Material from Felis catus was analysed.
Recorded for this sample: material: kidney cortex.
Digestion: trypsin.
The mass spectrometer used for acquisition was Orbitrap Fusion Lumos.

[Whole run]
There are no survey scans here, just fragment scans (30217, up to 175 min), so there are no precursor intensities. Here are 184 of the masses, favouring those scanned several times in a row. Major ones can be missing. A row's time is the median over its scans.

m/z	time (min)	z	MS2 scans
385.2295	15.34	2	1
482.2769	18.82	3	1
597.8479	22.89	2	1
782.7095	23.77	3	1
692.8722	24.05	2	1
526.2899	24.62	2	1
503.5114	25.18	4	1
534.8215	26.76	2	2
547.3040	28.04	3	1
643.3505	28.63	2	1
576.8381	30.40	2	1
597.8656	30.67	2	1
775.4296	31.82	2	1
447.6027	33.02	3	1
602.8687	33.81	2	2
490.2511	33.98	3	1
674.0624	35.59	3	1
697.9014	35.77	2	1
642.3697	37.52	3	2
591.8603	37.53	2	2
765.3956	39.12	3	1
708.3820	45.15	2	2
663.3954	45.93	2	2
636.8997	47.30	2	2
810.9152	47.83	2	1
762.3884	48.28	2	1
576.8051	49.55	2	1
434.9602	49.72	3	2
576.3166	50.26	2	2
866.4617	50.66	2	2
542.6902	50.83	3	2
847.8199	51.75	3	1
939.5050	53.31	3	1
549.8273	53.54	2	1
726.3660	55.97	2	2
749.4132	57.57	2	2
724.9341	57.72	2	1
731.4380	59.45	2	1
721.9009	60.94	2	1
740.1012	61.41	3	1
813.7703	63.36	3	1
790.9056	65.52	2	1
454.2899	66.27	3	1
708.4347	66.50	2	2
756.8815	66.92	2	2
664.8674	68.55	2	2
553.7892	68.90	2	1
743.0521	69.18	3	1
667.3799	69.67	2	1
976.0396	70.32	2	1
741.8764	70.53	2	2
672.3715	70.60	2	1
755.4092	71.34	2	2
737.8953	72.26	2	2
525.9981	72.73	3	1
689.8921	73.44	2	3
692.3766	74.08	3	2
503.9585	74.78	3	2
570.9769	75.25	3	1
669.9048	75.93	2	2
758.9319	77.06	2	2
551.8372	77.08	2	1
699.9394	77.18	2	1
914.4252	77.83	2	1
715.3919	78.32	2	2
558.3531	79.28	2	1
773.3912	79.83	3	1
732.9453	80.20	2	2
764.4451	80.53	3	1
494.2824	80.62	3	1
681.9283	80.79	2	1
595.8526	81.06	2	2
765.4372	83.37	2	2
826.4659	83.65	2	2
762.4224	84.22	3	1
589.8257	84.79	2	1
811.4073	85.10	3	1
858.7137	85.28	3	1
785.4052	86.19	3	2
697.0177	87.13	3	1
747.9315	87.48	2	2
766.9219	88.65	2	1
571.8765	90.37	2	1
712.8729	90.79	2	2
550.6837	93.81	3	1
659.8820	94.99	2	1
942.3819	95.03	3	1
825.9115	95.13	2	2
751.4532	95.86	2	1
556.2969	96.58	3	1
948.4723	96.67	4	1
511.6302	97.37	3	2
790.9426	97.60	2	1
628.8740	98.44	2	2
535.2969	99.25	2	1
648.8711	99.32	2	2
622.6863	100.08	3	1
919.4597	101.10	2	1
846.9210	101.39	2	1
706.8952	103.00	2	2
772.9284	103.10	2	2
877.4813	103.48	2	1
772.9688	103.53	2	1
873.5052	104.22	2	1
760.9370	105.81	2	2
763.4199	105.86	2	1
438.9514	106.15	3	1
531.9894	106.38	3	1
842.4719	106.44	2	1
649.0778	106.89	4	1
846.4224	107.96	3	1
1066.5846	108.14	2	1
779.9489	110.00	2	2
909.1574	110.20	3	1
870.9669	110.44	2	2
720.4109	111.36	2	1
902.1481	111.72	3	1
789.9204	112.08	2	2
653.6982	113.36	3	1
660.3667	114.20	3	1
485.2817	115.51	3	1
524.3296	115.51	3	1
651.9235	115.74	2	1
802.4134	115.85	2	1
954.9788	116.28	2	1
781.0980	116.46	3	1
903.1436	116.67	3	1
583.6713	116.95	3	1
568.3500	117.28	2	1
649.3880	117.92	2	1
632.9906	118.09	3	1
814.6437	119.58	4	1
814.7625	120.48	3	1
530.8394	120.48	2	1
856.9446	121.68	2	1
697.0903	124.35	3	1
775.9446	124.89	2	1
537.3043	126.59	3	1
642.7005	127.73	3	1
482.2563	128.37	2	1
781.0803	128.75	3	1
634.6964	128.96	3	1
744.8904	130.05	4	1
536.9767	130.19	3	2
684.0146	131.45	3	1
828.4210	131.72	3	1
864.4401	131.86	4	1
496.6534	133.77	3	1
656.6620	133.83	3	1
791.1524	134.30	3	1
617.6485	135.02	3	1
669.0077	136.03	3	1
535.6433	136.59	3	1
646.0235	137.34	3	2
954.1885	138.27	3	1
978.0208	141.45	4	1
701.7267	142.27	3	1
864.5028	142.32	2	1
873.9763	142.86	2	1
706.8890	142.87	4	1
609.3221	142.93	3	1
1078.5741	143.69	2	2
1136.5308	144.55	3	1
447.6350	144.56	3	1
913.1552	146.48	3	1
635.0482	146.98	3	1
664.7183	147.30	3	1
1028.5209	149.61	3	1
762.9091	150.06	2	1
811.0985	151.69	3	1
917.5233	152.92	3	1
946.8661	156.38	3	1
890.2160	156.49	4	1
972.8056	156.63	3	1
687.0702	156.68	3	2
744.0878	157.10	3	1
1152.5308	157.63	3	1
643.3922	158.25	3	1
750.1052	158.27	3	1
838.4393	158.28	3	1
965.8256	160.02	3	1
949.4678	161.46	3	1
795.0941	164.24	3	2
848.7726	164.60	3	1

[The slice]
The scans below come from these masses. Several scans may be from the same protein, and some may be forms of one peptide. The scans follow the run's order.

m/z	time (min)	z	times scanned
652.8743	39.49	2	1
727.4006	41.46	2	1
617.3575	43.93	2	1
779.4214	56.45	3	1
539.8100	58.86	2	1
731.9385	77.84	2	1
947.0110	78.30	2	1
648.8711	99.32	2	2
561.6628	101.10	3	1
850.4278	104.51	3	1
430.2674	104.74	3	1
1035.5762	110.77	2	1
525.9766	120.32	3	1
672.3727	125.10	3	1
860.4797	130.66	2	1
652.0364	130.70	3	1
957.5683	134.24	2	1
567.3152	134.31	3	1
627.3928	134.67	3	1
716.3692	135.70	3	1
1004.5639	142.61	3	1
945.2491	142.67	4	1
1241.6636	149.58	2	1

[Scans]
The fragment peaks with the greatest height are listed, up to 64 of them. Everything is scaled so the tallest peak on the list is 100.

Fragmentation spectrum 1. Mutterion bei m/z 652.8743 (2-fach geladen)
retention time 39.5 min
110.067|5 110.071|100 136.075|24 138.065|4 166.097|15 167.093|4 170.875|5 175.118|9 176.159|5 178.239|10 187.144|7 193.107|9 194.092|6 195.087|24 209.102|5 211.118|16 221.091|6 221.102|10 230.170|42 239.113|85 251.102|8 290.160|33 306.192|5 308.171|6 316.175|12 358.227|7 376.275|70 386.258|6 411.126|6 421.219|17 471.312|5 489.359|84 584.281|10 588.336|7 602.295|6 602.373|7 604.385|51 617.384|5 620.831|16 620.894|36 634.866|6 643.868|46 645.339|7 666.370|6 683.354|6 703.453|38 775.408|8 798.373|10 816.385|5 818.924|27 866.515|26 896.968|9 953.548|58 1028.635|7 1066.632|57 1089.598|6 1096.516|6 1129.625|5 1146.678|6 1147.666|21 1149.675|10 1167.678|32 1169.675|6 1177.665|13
Labelled peaks: y1 +K[TMT6plex] 376.275 | y2 +I 489.359 | y3 +D 604.385 | y4 +V 703.453 | y5 +Y 866.515 | y6 +S 953.548 | y7 +L 1066.632 | y8 +T 1167.678 | b2 +HT 239.113 | b5 +LSY 602.295 | b7 +VD 816.385 | y8-H2O 1149.675 | b2-H2O 221.102 | b4-H2O 421.219 | b5-H2O 584.281 | b6-H2O 683.354 | b7-H2O 798.373 | a2 211.118 | precursor-H2O^2 643.868 | int SY 251.102 | imm(H) 110.071 | imm(Y) 136.075 | cleaved tag 230.170
Interpretation: HTLSYVDIK[TMT6plex] [confident, 99%]

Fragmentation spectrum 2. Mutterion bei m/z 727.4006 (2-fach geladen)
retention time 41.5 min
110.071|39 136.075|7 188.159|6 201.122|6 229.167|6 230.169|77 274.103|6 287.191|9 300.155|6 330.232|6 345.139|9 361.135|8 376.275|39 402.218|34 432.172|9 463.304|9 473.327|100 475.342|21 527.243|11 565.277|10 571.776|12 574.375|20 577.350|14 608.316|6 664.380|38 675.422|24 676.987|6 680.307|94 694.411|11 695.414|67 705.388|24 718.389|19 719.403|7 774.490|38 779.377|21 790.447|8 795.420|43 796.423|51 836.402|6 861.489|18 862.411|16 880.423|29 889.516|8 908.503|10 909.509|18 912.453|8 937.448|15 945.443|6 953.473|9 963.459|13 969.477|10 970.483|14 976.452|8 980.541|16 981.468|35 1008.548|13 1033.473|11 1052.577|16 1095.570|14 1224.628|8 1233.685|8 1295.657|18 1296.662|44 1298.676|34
Labelled peaks: y1 +K[TMT6plex] 376.275 | y2 +P 473.327 | y3 +T 574.375 | y4 +T 675.422 | y5 +V 774.490 | y6 +D 889.516 | y7 +Y 1052.577 | b1 +[TMT6plex]-G 287.191 | b2 +D 402.218 | b3 +Y 565.277 | b4 +D 680.307 | b5 +V 779.377 | b6 +T 880.423 | b7 +T 981.468 | b6-H2O 862.411 | b7-H2O 963.459 | a7 953.473 | precursor-H2O^2 718.389 | int VT 201.122 | int TTP 300.155 | imm(Y) 136.075 | cleaved tag 230.169
Interpretation: [TMT6plex]-GDYDVTTPK[TMT6plex] [confident, 99%]
Probably mixed in: [TMT6plex]-GNAM[Oxidation]VEEGHFAAEDVK[TMT6plex], 3+, precursor 726.70. Ions: y2 475.342 | y5 790.447 | y6 861.489 | b7 976.452 | y7 1008.548 | b8 1033.473

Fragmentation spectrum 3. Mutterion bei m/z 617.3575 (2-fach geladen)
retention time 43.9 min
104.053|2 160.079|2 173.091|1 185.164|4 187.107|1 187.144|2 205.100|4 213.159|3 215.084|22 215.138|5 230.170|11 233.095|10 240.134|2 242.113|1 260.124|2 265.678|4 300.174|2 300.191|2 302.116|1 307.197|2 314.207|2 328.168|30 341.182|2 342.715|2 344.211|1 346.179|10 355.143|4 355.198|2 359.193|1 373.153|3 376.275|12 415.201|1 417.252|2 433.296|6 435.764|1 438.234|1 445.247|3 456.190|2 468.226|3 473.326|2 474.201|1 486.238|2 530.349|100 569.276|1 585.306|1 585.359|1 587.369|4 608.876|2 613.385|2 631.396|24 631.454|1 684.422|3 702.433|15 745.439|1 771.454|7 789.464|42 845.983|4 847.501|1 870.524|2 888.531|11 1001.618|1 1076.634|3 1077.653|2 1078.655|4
Labelled peaks: y1 +K[TMT6plex] 376.275 | y2 +G 433.296 | y3 +P 530.349 | y4 +T 631.396 | y5 +A 702.433 | y6 +S 789.464 | y7 +V 888.531 | y8 +L 1001.618 | b2 +MT 233.095 | b3 +L 346.179 | b4 +V 445.247 | y4-H2O 613.385 | y5-H2O 684.422 | y5-H2O^2 342.715 | y6-H2O 771.454 | y7-H2O 870.524 | y7-H2O^2 435.764 | b2-H2O 215.084 | b3-H2O 328.168 | b6-H2O 585.306 | a2 205.100 | a4 417.252 | int AT 173.091 | int LV-CO 185.164 | int VS 187.107 | int TL-CO 187.144 | int LV 213.159 | int TL 215.138 | int SAT-H2O 242.113 | int SAT 260.124 | int LVS 300.191 | int TLV 314.207 | int VSAT 359.193 | imm(M) 104.053 | cleaved tag 230.170
Interpretation: MTLVSATPGK[TMT6plex] [confident, 99%]

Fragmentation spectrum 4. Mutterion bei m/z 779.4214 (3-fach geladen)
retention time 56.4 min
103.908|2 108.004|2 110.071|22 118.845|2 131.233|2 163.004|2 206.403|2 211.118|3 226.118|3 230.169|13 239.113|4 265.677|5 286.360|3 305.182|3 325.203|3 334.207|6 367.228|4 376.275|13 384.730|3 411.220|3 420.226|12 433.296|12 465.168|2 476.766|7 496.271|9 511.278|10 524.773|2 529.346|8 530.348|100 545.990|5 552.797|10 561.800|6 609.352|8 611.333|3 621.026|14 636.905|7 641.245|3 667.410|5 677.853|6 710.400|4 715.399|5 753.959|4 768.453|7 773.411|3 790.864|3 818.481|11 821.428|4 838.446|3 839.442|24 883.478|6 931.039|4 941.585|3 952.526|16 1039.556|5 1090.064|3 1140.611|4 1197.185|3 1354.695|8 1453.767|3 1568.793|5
Labelled peaks: y1 +K[TMT6plex] 376.275 | y2 +G 433.296 | y3 +P 530.348 | y3^2 265.677 | y4 +H 667.410 | y4^2 334.207 | y5 +T 768.453 | y5^2 384.730 | y6 +D 883.478 | b1 +[TMT6plex]-H 367.228 | b2 +E 496.271 | b3 +L 609.352 | b3^2 305.182 | b4 +T 710.400 | b5 +E 839.442 | b5^2 420.226 | b6 +I 952.526 | b6^2 476.766 | b7 +S 1039.556 | b8 +T 1140.611 | b10 +VD 1354.695 | b10^2 677.853 | b11 +V 1453.767 | b12 +D 1568.793 | b5-H2O 821.428 | b5-H2O^2 411.220 | b7-H2O^2 511.278 | b8-H2O^2 561.800 | b9-H2O^2 611.333 | precursor-H2O^3 773.411 | int TH-CO 211.118 | int TH 239.113 | imm(H) 110.071 | cleaved tag 230.169
Interpretation: [TMT6plex]-HELTEISTVDVDTHPGK[TMT6plex] [confident, 99%]

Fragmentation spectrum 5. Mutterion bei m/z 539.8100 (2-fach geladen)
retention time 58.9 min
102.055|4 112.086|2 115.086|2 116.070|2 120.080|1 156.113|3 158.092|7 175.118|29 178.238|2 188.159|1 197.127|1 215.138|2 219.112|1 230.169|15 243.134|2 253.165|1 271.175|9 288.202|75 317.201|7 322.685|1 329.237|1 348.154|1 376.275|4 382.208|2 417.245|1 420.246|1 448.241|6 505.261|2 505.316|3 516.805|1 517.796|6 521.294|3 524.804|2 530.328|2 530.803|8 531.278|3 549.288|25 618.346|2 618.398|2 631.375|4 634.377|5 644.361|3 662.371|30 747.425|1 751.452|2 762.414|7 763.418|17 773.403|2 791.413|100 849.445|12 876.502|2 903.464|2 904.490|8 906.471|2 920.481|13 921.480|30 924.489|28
Labelled peaks: y1 +R 175.118 | y2 +I 288.202 | y3 +E 417.245 | y4 +L 530.328 | y5 +T 631.375 | y6 +M 762.414 | b1 +[TMT6plex]-S 317.201 | b2 +M 448.241 | b3 +T 549.288 | b4 +L 662.371 | b5 +E 791.413 | b6 +I 904.490 | y1-NH3 158.092 | y2-NH3 271.175 | b3-H2O 531.278 | b4-H2O 644.361 | b5-H2O 773.403 | a2 420.246 | a3 521.294 | a4 634.377 | a5 763.418 | a6 876.502 | precursor-H2O^2 530.803 | int TL-H2O 197.127 | int TL 215.138 | int LE 243.134 | imm(E) 102.055 | imm(R-NH3) 112.086 | cleaved tag 230.169
Interpretation: [TMT6plex]-SMTLEIR [confident, 99%]

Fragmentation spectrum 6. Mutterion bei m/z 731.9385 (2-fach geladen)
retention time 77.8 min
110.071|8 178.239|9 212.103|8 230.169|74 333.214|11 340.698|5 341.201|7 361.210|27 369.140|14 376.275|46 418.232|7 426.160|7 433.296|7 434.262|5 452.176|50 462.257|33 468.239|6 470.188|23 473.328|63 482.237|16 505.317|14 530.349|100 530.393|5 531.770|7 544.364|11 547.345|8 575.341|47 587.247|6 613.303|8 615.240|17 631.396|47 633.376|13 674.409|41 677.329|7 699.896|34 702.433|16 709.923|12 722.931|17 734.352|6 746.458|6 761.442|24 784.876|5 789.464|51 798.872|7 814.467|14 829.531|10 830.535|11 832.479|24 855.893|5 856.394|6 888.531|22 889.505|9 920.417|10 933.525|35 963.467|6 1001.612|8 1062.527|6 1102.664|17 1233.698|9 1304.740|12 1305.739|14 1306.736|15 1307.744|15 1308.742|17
Compared with scan 3, this peptide measures about 229.16 Da heavier. Shared peaks include that scan's y1, y2, y3, y4, y5, y6, y7 and y8. Shifted by that mass: that scan's b2 to 462.257, b3 to 575.341, b4 to 674.409.
Labelled peaks: y1 +K[TMT6plex] 376.275 | y2 +G 433.296 | y3 +P 530.349 | y4 +T 631.396 | y5 +A 702.433 | y6 +S 789.464 | y7 +V 888.531 | y8 +L 1001.612 | y9 +T 1102.664 | b1 +[TMT6plex]-M 361.210 | b2 +T 462.257 | b3 +L 575.341 | b4 +V 674.409 | b5 +S 761.442 | b6 +A 832.479 | b7 +T 933.525 | b6-H2O 814.467 | a1 333.214 | a2 434.262 | a3 547.345 | precursor-H2O^2 722.931 | cleaved tag 230.169
Interpretation: [TMT6plex]-MTLVSATPGK[TMT6plex] [confident, 99%]

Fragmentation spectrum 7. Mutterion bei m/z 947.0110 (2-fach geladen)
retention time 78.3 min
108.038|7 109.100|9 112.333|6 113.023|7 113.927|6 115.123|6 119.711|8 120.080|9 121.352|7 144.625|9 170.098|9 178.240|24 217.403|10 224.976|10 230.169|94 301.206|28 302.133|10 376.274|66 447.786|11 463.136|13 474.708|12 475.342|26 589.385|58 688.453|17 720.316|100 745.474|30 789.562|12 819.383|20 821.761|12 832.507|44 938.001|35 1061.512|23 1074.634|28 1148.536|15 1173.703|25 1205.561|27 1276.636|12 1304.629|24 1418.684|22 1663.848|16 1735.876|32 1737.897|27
Labelled peaks: y1 +K[TMT6plex] 376.274 | y2 +V 475.342 | y3 +N 589.385 | y4 +V 688.453 | y5 +G 745.474 | y6 +S 832.507 | y8 +EL 1074.634 | y9 +V 1173.703 | b1 +[TMT6plex]-A 301.206 | b5 720.316 | b6 +V 819.383 | b8 +EL 1061.512 | b9 +S 1148.536 | b10 +G 1205.561 | b11 +V 1304.629 | b12 +N 1418.684 | a11 1276.636 | precursor-H2O^2 938.001 | cleaved tag 230.169
Interpretation: [TMT6plex]-ASGC[Carbamidomethyl]DVELSGVNVK[TMT6plex] [confident, 99%]

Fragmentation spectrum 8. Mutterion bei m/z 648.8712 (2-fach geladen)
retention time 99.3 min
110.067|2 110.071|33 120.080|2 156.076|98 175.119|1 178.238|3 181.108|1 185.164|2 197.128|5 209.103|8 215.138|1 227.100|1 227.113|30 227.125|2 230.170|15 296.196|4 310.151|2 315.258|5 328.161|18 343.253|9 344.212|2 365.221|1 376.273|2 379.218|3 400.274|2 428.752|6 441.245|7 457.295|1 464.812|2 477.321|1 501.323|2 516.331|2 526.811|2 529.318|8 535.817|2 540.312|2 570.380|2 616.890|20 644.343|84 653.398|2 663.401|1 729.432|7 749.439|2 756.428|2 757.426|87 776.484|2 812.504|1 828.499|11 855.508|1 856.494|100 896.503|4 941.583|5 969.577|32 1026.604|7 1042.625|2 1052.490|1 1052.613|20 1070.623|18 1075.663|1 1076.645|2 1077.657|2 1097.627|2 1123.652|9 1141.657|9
Labelled peaks: y1 +H 156.076 | y2 +A 227.113 | y3 +T 328.161 | y4 +I 441.245 | y5 +V 540.312 | y6 +I 653.398 | b1 +[TMT6plex]-I 343.253 | b2 +G 400.274 | b3 +E 529.318 | b4 +D 644.343 | b5 +I 757.426 | b6 +V 856.494 | b7 +I 969.577 | b8 +T 1070.623 | b9 +A 1141.657 | y2-H2O 209.103 | y3-H2O 310.151 | b8-H2O 1052.613 | b9-H2O 1123.652 | a1 315.258 | a3 501.323 | a5 729.432 | a6 828.499 | a7 941.583 | a8 1042.625 | int IT-H2O 197.128 | int IT 215.138 | imm(H) 110.071 | cleaved tag 230.170
Interpretation: [TMT6plex]-IGEDIVITAH [confident, 99%]

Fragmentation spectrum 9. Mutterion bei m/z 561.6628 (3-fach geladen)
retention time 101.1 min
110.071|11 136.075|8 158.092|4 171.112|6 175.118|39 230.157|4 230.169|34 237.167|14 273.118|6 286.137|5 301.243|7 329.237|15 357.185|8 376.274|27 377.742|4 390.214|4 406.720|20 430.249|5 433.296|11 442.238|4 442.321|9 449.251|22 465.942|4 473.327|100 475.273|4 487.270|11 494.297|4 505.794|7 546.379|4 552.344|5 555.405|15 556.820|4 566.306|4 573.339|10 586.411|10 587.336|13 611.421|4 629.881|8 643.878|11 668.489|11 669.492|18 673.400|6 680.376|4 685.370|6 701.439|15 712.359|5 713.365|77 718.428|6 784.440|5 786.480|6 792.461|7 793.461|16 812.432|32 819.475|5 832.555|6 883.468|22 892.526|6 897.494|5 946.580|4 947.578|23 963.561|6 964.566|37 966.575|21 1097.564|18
Labelled peaks: y1 +K[TMT6plex] 376.274 | y2 +P 473.327 | y2^2 237.167 | y3 +L 586.411 | y4 +D 701.439 | b2 +[TMT6plex]-AE 430.249 | b3 +G 487.270 | b5 +PE 713.365 | b6 +V 812.432 | b7 +A 883.468 | b9 +VD 1097.564 | b4-H2O 566.306 | a5 685.370 | a6 784.440 | int AVD 286.137 | cleaved tag 230.169
Interpretation: [TMT6plex]-AEGPEVAVDLPK[TMT6plex] [confident, 99%]

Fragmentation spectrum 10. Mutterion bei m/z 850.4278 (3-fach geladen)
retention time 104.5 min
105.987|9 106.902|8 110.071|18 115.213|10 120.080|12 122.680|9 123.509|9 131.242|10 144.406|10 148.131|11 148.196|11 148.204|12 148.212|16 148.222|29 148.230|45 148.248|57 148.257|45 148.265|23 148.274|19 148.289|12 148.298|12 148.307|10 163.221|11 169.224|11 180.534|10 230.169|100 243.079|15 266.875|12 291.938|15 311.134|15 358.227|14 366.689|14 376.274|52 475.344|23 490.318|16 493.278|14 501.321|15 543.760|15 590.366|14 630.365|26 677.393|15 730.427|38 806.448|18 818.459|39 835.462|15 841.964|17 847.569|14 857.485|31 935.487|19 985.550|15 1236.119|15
Labelled peaks: y1 +K[TMT6plex] 376.274 | y2 +V 475.344 | y3 +D 590.366 | y4 +S 677.393 | y5 +E 806.448 | y6 +E 935.487 | b4 630.365 | b6 +VQ 857.485 | b8 +AG 985.550 | a3 501.321 | cleaved tag 230.169
Interpretation: [TMT6plex]-VEATVQAGAGEGEWEESDVK[TMT6plex] [fairly confident, 90%]

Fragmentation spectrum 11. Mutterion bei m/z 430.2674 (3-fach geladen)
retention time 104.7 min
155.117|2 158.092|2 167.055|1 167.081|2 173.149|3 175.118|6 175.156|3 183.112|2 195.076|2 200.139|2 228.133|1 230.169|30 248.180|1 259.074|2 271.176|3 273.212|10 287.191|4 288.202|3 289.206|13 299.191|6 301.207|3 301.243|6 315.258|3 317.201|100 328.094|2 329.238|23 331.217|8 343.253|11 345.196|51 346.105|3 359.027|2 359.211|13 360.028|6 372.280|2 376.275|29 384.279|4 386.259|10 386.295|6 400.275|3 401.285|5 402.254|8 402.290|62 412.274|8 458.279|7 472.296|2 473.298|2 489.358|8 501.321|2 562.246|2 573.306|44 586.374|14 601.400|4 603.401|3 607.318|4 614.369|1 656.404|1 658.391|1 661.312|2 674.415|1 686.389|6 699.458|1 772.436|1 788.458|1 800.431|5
Labelled peaks: y1 +K[TMT6plex] 376.275 | y2 +L 489.358 | y3 +N 603.401 | b1 +[TMT6plex]-D 345.196 | b2 +I 458.279 | b3 +D 573.306 | b4 +L 686.389 | b5 +N 800.431 | y3-NH3 586.374 | y4-NH3 699.458 | a1 317.201 | a4 658.391 | a5 772.436 | int LN-CO 200.139 | int LN 228.133 | cleaved tag 230.169
Interpretation: [TMT6plex]-DIDLNLK[TMT6plex] [doubtful, 30%]; or [TMT6plex]-DLDINLK[TMT6plex] [doubtful, 30%]; or [TMT6plex]-DLDLNLK[TMT6plex] [doubtful, 30%]

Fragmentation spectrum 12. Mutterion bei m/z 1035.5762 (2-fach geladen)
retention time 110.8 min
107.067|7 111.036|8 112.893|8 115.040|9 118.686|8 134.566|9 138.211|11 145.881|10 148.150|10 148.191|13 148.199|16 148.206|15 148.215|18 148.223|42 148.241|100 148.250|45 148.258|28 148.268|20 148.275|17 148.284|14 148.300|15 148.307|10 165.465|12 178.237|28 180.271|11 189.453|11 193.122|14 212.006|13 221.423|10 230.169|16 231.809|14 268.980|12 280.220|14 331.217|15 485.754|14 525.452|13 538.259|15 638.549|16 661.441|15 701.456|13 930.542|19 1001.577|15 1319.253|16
Labelled peaks: y4 661.441 | y7 +GPD 930.542 | y8 +A 1001.577 | b1 +[TMT6plex]-T 331.217 | cleaved tag 230.169
Interpretation: [TMT6plex]-TPDVDVNVAGPDATLK[TMT6plex] [fairly confident, 90%]

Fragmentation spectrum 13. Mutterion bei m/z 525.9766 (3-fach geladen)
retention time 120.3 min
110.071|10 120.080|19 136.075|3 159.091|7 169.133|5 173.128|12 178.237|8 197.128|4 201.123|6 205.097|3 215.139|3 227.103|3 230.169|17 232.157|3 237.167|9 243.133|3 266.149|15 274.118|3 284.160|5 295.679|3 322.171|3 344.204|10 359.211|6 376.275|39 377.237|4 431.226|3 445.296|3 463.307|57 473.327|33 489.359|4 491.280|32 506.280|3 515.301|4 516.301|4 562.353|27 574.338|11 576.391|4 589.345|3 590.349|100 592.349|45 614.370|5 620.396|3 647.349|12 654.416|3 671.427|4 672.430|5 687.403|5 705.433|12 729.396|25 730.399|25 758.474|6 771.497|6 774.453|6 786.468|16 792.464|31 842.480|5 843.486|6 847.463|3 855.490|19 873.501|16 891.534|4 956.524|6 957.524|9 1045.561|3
Labelled peaks: y1 +K[TMT6plex] 376.275 | y2 +P 473.327 | y2^2 237.167 | y3 +F 620.396 | b1 +[TMT6plex]-E 359.211 | b3 +VG 515.301 | b4 +V 614.370 | b5 +D 729.396 | b6 +I 842.480 | b7 +N 956.524 | imm(F) 120.080 | cleaved tag 230.169
Interpretation: [TMT6plex]-EVGVDINFPK[TMT6plex] [confident, 99%]
Probably mixed in: [TMT6plex]-FNVPVSLESK[TMT6plex], 3+, precursor 526.65. Ions: y2 463.307 | b2 491.280 | b3 590.349 | y3 592.349 | b4 687.403 | y4 705.433 | b5 786.468 | y5 792.464 | b6 873.501 | y6 891.534

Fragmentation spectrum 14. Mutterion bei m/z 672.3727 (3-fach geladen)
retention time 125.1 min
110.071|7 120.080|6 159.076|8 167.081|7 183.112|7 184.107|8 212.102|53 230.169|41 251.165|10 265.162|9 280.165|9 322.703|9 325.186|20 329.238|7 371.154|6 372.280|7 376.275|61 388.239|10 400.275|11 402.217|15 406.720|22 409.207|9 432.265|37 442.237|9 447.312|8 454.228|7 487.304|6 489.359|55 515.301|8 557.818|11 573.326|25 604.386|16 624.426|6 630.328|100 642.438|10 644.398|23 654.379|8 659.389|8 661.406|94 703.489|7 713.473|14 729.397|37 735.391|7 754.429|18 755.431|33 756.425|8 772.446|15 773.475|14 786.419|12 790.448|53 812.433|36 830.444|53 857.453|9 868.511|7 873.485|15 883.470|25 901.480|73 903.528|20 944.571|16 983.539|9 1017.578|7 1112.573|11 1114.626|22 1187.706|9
Labelled peaks: y1 +K[TMT6plex] 376.275 | y2 +L 489.359 | y3 +D 604.386 | y4 +G 661.406 | y5 +E 790.448 | y6 +L 903.528 | y7 +N 1017.578 | y8 +P 1114.626 | y8^2 557.818 | b2 +[TMT6plex]-GD 402.217 | b3 +L 515.301 | b4 +D 630.328 | b5 +V 729.397 | b6 +T 830.444 | b7 +A 901.480 | b9 +PN 1112.573 | y5-H2O 772.446 | b6-H2O 812.433 | b7-H2O 883.470 | a3 487.304 | a7 873.485 | int PN-CO 184.107 | int PN 212.102 | int PNL 325.186 | int PNLE 454.228 | cleaved tag 230.169
Interpretation: [TMT6plex]-GDLDVTAPNLEGDLK[TMT6plex] [confident, 99%]

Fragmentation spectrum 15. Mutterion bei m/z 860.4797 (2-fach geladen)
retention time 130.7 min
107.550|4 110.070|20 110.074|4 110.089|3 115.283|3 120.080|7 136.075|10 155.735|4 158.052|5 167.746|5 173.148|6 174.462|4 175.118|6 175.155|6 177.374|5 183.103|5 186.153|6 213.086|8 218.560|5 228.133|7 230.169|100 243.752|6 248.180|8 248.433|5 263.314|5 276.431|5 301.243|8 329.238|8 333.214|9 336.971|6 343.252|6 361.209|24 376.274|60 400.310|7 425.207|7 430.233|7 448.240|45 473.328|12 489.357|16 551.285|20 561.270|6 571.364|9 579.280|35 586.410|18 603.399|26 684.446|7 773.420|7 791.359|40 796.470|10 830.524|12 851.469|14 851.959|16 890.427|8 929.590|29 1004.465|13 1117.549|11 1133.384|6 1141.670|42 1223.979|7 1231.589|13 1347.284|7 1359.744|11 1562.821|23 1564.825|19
Labelled peaks: y1 +K[TMT6plex] 376.274 | y2 +L 489.357 | y3 +N 603.399 | y5 +NL 830.524 | y6 +V 929.590 | y8 +PD 1141.670 | y10 +SM 1359.744 | b1 +[TMT6plex]-M 361.209 | b2 +S 448.240 | b3 +M 579.280 | b5 +PD 791.359 | b6 +V 890.427 | b7 +N 1004.465 | b8 +L 1117.549 | b9 +N 1231.589 | b2-H2O 430.233 | b3-H2O 561.270 | a1 333.214 | a3 551.285 | precursor-H2O^2 851.469 | precursor-NH3^2 851.959 | int PD 213.086 | int NL 228.133 | cleaved tag 230.169
Interpretation: [TMT6plex]-MSMPDVNLNLK[TMT6plex] [confident, 99%]

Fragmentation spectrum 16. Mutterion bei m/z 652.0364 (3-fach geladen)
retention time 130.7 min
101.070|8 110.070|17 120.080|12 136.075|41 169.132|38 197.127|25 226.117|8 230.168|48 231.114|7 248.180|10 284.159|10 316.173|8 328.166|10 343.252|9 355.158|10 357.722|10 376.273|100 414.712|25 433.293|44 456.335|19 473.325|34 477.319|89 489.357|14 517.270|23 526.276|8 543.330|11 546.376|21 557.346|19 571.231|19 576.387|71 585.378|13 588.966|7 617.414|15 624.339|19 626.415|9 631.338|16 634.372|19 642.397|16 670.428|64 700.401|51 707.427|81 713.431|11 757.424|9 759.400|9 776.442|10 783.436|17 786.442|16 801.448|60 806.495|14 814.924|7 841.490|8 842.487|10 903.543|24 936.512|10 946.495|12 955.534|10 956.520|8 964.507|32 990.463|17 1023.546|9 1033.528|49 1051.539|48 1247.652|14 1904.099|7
Labelled peaks: y1 +K[TMT6plex] 376.273 | y2 +T 477.319 | y3 +V 576.387 | y4 +M 707.427 | y5 +V 806.495 | y6 +P 903.543 | b1 +[TMT6plex]-L 343.252 | b2 +I 456.335 | b3 +E 585.378 | b4 +D 700.401 | b5 +T 801.448 | b6 +Y 964.507 | b7 +S 1051.539 | b9 +PV 1247.652 | b5-H2O 783.436 | b6-H2O 946.495 | b7-H2O 1033.528 | a6 936.512 | a7 1023.546 | int PV-CO 169.132 | int PV 197.127 | int VM 231.114 | int SPV 284.159 | int PVM 328.166 | imm(Y) 136.075 | cleaved tag 230.168
Interpretation: [TMT6plex]-LIEDTYSPVMVTK[TMT6plex] [confident, 99%]
Probably mixed in: [TMT6plex]-DVLLPQETDVALGK[TMT6plex], 3+, precursor 652.72. Ions: y2 433.293 | y3 546.376 | b3 557.346 | y4 617.414 | b4 670.428

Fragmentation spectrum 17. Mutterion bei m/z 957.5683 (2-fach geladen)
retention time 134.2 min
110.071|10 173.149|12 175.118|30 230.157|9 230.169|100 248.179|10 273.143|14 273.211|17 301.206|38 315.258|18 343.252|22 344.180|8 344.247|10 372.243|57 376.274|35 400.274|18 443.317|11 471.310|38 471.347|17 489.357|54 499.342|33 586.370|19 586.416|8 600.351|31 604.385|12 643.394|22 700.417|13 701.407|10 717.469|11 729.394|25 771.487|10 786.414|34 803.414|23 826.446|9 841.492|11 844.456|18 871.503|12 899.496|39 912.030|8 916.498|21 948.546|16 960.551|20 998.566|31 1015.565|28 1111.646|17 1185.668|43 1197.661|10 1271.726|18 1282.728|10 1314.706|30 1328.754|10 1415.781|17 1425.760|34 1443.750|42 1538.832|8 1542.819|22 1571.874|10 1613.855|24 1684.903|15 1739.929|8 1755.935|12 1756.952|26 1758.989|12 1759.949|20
Labelled peaks: y1 +K[TMT6plex] 376.274 | y2 +L 489.357 | y3 +D 604.385 | y4 +L 717.469 | y7 +GGE 960.551 | y10 +PTL 1271.726 | y11 +G 1328.754 | y12 +S 1415.781 | y14 +GV 1571.874 | b1 +[TMT6plex]-I 343.252 | b2 +G 400.274 | b3 +V 499.342 | b4 +S 586.370 | b5 +G 643.394 | b7 +PT 841.492 | b11 1197.661 | b13 +LD 1425.760 | a1 315.258 | a3 471.347 | cleaved tag 230.169
Interpretation: [TMT6plex]-IGVSGPTLGGELDLK[TMT6plex] [confident, 99%]

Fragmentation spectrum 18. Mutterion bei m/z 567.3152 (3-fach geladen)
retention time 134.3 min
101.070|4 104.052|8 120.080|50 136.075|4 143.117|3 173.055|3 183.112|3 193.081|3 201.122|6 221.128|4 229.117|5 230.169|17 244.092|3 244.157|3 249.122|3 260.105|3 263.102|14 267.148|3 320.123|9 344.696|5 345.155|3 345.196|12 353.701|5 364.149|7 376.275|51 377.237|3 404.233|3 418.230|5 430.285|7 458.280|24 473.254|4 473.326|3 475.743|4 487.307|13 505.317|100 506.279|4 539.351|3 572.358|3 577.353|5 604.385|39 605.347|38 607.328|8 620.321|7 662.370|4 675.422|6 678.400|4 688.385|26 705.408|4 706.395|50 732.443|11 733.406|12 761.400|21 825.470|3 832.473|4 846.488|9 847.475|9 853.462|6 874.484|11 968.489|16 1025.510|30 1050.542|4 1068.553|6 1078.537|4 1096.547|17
Labelled peaks: y1 +K[TMT6plex] 376.275 | y2 +E 505.317 | y3 +V 604.385 | y4 +A 675.422 | y5 +G 732.443 | y6 +D 847.475 | b1 +[TMT6plex]-D 345.196 | b2 +I 458.280 | b3 +F 605.347 | b4 +T 706.395 | b5 +F 853.462 | b6 +D 968.489 | b7 +G 1025.510 | b8 +A 1096.547 | y2-H2O 487.307 | y2-H2O^2 244.157 | b4-H2O 688.385 | b8-H2O 1078.537 | a2 430.285 | a3 577.353 | a4 678.400 | a5 825.470 | a8 1068.553 | int DG 173.055 | int VE-CO 201.122 | int FT-CO 221.128 | int VE 229.117 | int DGA 244.092 | int FT 249.122 | int FD 263.102 | int FDG 320.123 | int TFD 364.149 | imm(F) 120.080 | cleaved tag 230.169
Interpretation: [TMT6plex]-DIFTFDGAVEK[TMT6plex] [confident, 99%]

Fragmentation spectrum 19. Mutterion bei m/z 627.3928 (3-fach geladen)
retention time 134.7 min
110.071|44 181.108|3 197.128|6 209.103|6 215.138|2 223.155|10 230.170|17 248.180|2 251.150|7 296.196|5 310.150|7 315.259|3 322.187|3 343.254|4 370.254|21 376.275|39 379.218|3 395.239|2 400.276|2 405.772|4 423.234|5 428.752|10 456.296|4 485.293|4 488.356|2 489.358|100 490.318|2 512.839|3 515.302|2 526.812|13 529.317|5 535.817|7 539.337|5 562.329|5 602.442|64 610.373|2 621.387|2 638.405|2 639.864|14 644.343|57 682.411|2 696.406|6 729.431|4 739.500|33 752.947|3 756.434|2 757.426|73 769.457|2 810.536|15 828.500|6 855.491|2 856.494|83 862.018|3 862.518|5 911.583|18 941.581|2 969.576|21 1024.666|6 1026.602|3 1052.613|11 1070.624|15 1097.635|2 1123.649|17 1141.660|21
Compared with scan 8, this peptide measures about 583.43 Da heavier. The peaks in common include scan 8's b2, b3, b4, b5, b6, b7, b8 and b9. Shifted by that mass: that scan's y1 to 739.500 (y4 here), y2 to 810.536 (y5 here), y3 to 911.583 (y6 here), y4 to 1024.666 (y7 here).
Labelled peaks: y1 +K[TMT6plex] 376.275 | y2 +L 489.358 | y3 +I 602.442 | y4 +H 739.500 | y4^2 370.254 | y5 +A 810.536 | y5^2 405.772 | y6 +T 911.583 | y6^2 456.296 | y7 +I 1024.666 | y7^2 512.839 | y12^2 769.457 | b1 +[TMT6plex]-I 343.254 | b2 +G 400.276 | b3 +E 529.317 | b4 +D 644.343 | b5 +I 757.426 | b6 +V 856.494 | b7 +I 969.576 | b8 +T 1070.624 | b9 +A 1141.660 | b10^2 +H 639.864 | b11^2 +I 696.406 | b12^2 +L 752.947 | b8-H2O 1052.613 | b9-H2O 1123.649 | a1 315.259 | a5 729.431 | a6 828.500 | a7 941.581 | precursor-H2O^3 621.387 | int AH-CO 181.108 | int IT-H2O 197.128 | int AH 209.103 | int IT 215.138 | int HI-CO 223.155 | int HI 251.150 | int TAH 310.150 | int AHI 322.187 | int ITAH 423.234 | imm(H) 110.071 | cleaved tag 230.170
Interpretation: [TMT6plex]-IGEDIVITAHILK[TMT6plex] [confident, 99%]

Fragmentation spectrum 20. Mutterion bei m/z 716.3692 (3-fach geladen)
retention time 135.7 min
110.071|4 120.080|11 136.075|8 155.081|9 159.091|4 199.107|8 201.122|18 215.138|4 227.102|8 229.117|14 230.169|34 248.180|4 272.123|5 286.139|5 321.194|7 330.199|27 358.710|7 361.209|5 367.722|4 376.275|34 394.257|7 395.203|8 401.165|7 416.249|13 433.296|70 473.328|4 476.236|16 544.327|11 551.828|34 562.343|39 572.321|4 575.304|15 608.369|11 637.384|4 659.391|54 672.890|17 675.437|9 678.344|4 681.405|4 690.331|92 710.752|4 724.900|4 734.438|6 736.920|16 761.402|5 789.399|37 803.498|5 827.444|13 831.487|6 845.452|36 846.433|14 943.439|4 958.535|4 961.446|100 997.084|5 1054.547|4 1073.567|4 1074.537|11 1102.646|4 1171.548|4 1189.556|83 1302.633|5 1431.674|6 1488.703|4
Labelled peaks: y1 +K[TMT6plex] 376.275 | y2 +G 433.296 | y3 +E 562.343 | y4 +P 659.391 | y4^2 330.199 | y5^2 +G 358.710 | y6 +E 845.452 | y7 +I 958.535 | y8 +D 1073.567 | b1 +[TMT6plex]-M 361.209 | b2 +D 476.236 | b3 +V 575.304 | b4 +D 690.331 | b5 +V 789.399 | b7 +GD 961.446 | b8 +I 1074.537 | b9 +D 1189.556 | b10 +I 1302.633 | b11 +E 1431.674 | b12 +G 1488.703 | y3-H2O 544.327 | y4-H2O^2 321.194 | y6-H2O 827.444 | b7-H2O 943.439 | b9-H2O 1171.548 | a5 761.402 | int GP 155.081 | int PE-CO 199.107 | int DI-CO 201.122 | int PE 227.102 | int DI 229.117 | int DVG 272.123 | int GDI 286.139 | int GDID 401.165 | cleaved tag 230.169
Interpretation: [TMT6plex]-MDVDVGDIDIEGPEGK[TMT6plex] [confident, 99%]

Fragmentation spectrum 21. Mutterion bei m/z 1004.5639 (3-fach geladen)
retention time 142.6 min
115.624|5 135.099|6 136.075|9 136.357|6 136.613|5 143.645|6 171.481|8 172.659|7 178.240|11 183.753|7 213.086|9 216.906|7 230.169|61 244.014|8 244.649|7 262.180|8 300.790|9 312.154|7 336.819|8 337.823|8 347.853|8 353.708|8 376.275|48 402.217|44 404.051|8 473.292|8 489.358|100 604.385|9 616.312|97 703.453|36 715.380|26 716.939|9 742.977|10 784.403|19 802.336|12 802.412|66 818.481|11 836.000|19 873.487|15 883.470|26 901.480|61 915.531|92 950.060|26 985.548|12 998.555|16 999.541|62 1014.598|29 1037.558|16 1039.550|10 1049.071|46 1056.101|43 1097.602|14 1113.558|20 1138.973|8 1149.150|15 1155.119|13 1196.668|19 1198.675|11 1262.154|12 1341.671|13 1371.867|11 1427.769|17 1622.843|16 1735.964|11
Labelled peaks: y1 +K[TMT6plex] 376.275 | y2 +I 489.358 | y3 +D 604.385 | y4 +V 703.453 | y5 +D 818.481 | y6 +P 915.531 | y7 +V 1014.598 | y8 +K[TMT6plex] 1371.867 | y9^2 +I 742.977 | y11^2 +GE 836.000 | y13^2 +VE 950.060 | y15^2 +PD 1056.101 | y17^2 +SV 1149.150 | y18^2 +V 1198.675 | b2 +[TMT6plex]-GD 402.217 | b4 +VD 616.312 | b5 +V 715.380 | b6 +S 802.412 | b7 +V 901.480 | b9 +PD 1113.558 | b11 +VE 1341.671 | b15^2 999.541 | b16^2 +V 1049.071 | b17^2 +P 1097.602 | b18^2 +D 1155.119 | b20^2 +VD 1262.154 | b6-H2O 784.403 | b7-H2O 883.470 | a3 473.292 | a7 873.487 | int PD 213.086 | int VPD 312.154 | cleaved tag 230.169
Interpretation: [TMT6plex]-GDVDVSVPDVEGEIK[TMT6plex]VPDVDIK[TMT6plex] [confident, 99%]

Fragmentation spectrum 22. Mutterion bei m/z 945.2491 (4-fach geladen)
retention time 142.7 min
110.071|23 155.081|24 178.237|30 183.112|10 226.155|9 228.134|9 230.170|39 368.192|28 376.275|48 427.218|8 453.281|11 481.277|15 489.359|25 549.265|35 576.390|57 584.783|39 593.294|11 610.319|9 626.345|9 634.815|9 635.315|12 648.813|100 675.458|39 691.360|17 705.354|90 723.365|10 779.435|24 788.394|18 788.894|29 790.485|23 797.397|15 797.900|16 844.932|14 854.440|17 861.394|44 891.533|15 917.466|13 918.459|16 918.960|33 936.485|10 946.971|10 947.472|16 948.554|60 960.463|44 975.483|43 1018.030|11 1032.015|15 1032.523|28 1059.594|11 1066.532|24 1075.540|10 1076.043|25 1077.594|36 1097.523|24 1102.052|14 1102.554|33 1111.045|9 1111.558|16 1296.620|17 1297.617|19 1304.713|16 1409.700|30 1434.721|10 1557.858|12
Labelled peaks: y1 +K[TMT6plex] 376.275 | y2 +L 489.359 | y3 +S 576.390 | y4 +V 675.458 | y5 +D 790.485 | y6 +T 891.533 | y7 +G 948.554 | y8 +E 1077.594 | y10 +NL 1304.713 | y13 +PGV 1557.858 | y13^2 779.435 | b7 861.394 | b8 +V 960.463 | b9 +H 1097.523 | b9^2 549.265 | b10^2 +A 584.783 | b11 +Q 1296.620 | b11^2 648.813 | b12 +L 1409.700 | b12^2 705.354 | b14^2 +PS 797.397 | b16^2 +LE 918.459 | b17^2 +G 946.971 | b18^2 +G 975.483 | b19^2 +L 1032.015 | b20^2 +S 1075.540 | y8-H2O 1059.594 | b14-H2O^2 788.394 | b15-H2O^2 844.932 | b20-H2O^2 1066.532 | b21-H2O^2 1102.052 | b21-NH3^2 1102.554 | int PG 155.081 | int NL 228.134 | int PGVN 368.192 | int PSLE 427.218 | int PGVNL 481.277 | int PGVNLE 610.319 | imm(H) 110.071 | cleaved tag 230.170 | b14-H2O^2 M+1 788.894 | b14^2 M+1 797.900 | b16^2 M+1 918.960 | b17^2 M+1 947.472 | b19^2 M+1 1032.523 | b20^2 M+1 1076.043 | b11 M+1 1297.617
Interpretation: [TMT6plex]-MEGGGAEVHAQLPSLEGGLSAPGVNLEGTDVSLK[TMT6plex] [confident, 99%]

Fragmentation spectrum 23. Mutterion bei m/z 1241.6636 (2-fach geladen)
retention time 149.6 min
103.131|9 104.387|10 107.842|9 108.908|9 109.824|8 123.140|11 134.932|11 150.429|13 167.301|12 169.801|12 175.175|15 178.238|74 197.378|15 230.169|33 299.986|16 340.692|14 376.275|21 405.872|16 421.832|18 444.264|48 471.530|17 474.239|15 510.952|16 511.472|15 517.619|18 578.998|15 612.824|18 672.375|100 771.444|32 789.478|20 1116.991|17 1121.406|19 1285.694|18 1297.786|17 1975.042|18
Labelled peaks: y1 +K[TMT6plex] 376.275 | y4 +WNL 789.478 | b2 +[TMT6plex]-VD 444.264 | b4 +ID 672.375 | b5 +V 771.444 | cleaved tag 230.169
Interpretation: [TMT6plex]-VDIDVPDVDVQGPDWNLK[TMT6plex] [fairly confident, 90%]

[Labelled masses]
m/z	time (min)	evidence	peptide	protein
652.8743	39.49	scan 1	HTLSYVDIK[TMT6plex]	SDHA
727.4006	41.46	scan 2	[TMT6plex]-GDYDVTTPK[TMT6plex]	AHNAK
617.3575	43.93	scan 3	MTLVSATPGK[TMT6plex]	ACOT13
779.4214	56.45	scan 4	[TMT6plex]-HELTEISTVDVDTHPGK[TMT6plex]	AHNAK
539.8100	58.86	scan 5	[TMT6plex]-SMTLEIR	SDHA
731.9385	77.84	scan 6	[TMT6plex]-MTLVSATPGK[TMT6plex]	ACOT13
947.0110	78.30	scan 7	[TMT6plex]-ASGC[Carbamidomethyl]DVELSGVNVK[TMT6plex]	AHNAK
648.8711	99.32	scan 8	[TMT6plex]-IGEDIVITAH	ACOT13
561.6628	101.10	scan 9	[TMT6plex]-AEGPEVAVDLPK[TMT6plex]	AHNAK
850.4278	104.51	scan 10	[TMT6plex]-VEATVQAGAGEGEWEESDVK[TMT6plex]	AHNAK
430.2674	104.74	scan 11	[TMT6plex]-DIDLNLK[TMT6plex] (I or L uncertain)	AHNAK
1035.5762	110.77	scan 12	[TMT6plex]-TPDVDVNVAGPDATLK[TMT6plex]	AHNAK
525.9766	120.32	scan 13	[TMT6plex]-EVGVDINFPK[TMT6plex]	AHNAK
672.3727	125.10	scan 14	[TMT6plex]-GDLDVTAPNLEGDLK[TMT6plex]	AHNAK
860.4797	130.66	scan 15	[TMT6plex]-MSMPDVNLNLK[TMT6plex]	AHNAK
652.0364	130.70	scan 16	[TMT6plex]-LIEDTYSPVMVTK[TMT6plex]	XPNPEP2
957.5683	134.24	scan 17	[TMT6plex]-IGVSGPTLGGELDLK[TMT6plex]	AHNAK
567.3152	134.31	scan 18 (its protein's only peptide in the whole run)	[TMT6plex]-DIFTFDGAVEK[TMT6plex]	CD47 (rests on one peptide)
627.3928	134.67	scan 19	[TMT6plex]-IGEDIVITAHILK[TMT6plex]	ACOT13
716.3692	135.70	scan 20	[TMT6plex]-MDVDVGDIDIEGPEGK[TMT6plex]	AHNAK
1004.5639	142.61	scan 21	[TMT6plex]-GDVDVSVPDVEGEIK[TMT6plex]VPDVDIK[TMT6plex]	AHNAK
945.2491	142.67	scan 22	[TMT6plex]-MEGGGAEVHAQLPSLEGGLSAPGVNLEGTDVSLK[TMT6plex]	AHNAK
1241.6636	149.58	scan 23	[TMT6plex]-VDIDVPDVDVQGPDWNLK[TMT6plex]	AHNAK

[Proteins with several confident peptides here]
- Scans 1 and 5: 2 peptides of Succinate dehydrogenase [ubiquinone] flavoprotein subunit, mitochondrial (SDHA, A0ABI7VTC6). These scans cover residues 358-364 and 637-645 of its 676 residues.
- Scans 2, 4, 7, 9, 10, 11, 12, 13, 14, 15, 17, 20, 21, 22 and 23: 15 peptides of PDZ domain-containing protein (AHNAK, A0ABI8ARC1). These scans cover residues 188-204, 1234-1251, 1321-1331, 1337-1358, 1465-1473, 1618-1633, 3082-3088, 3418-3432, 3476-3487, 4789-4803, 4917-4932, 5107-5140, 5369-5382 and 5539-5568 of its 5751 residues.
- Scans 3, 6, 8 and 19: 3 peptides of Thioesterase domain-containing protein (ACOT13, A0ABI7ZDU6). These scans cover residues 28-37 and 96-108 of its 145 residues.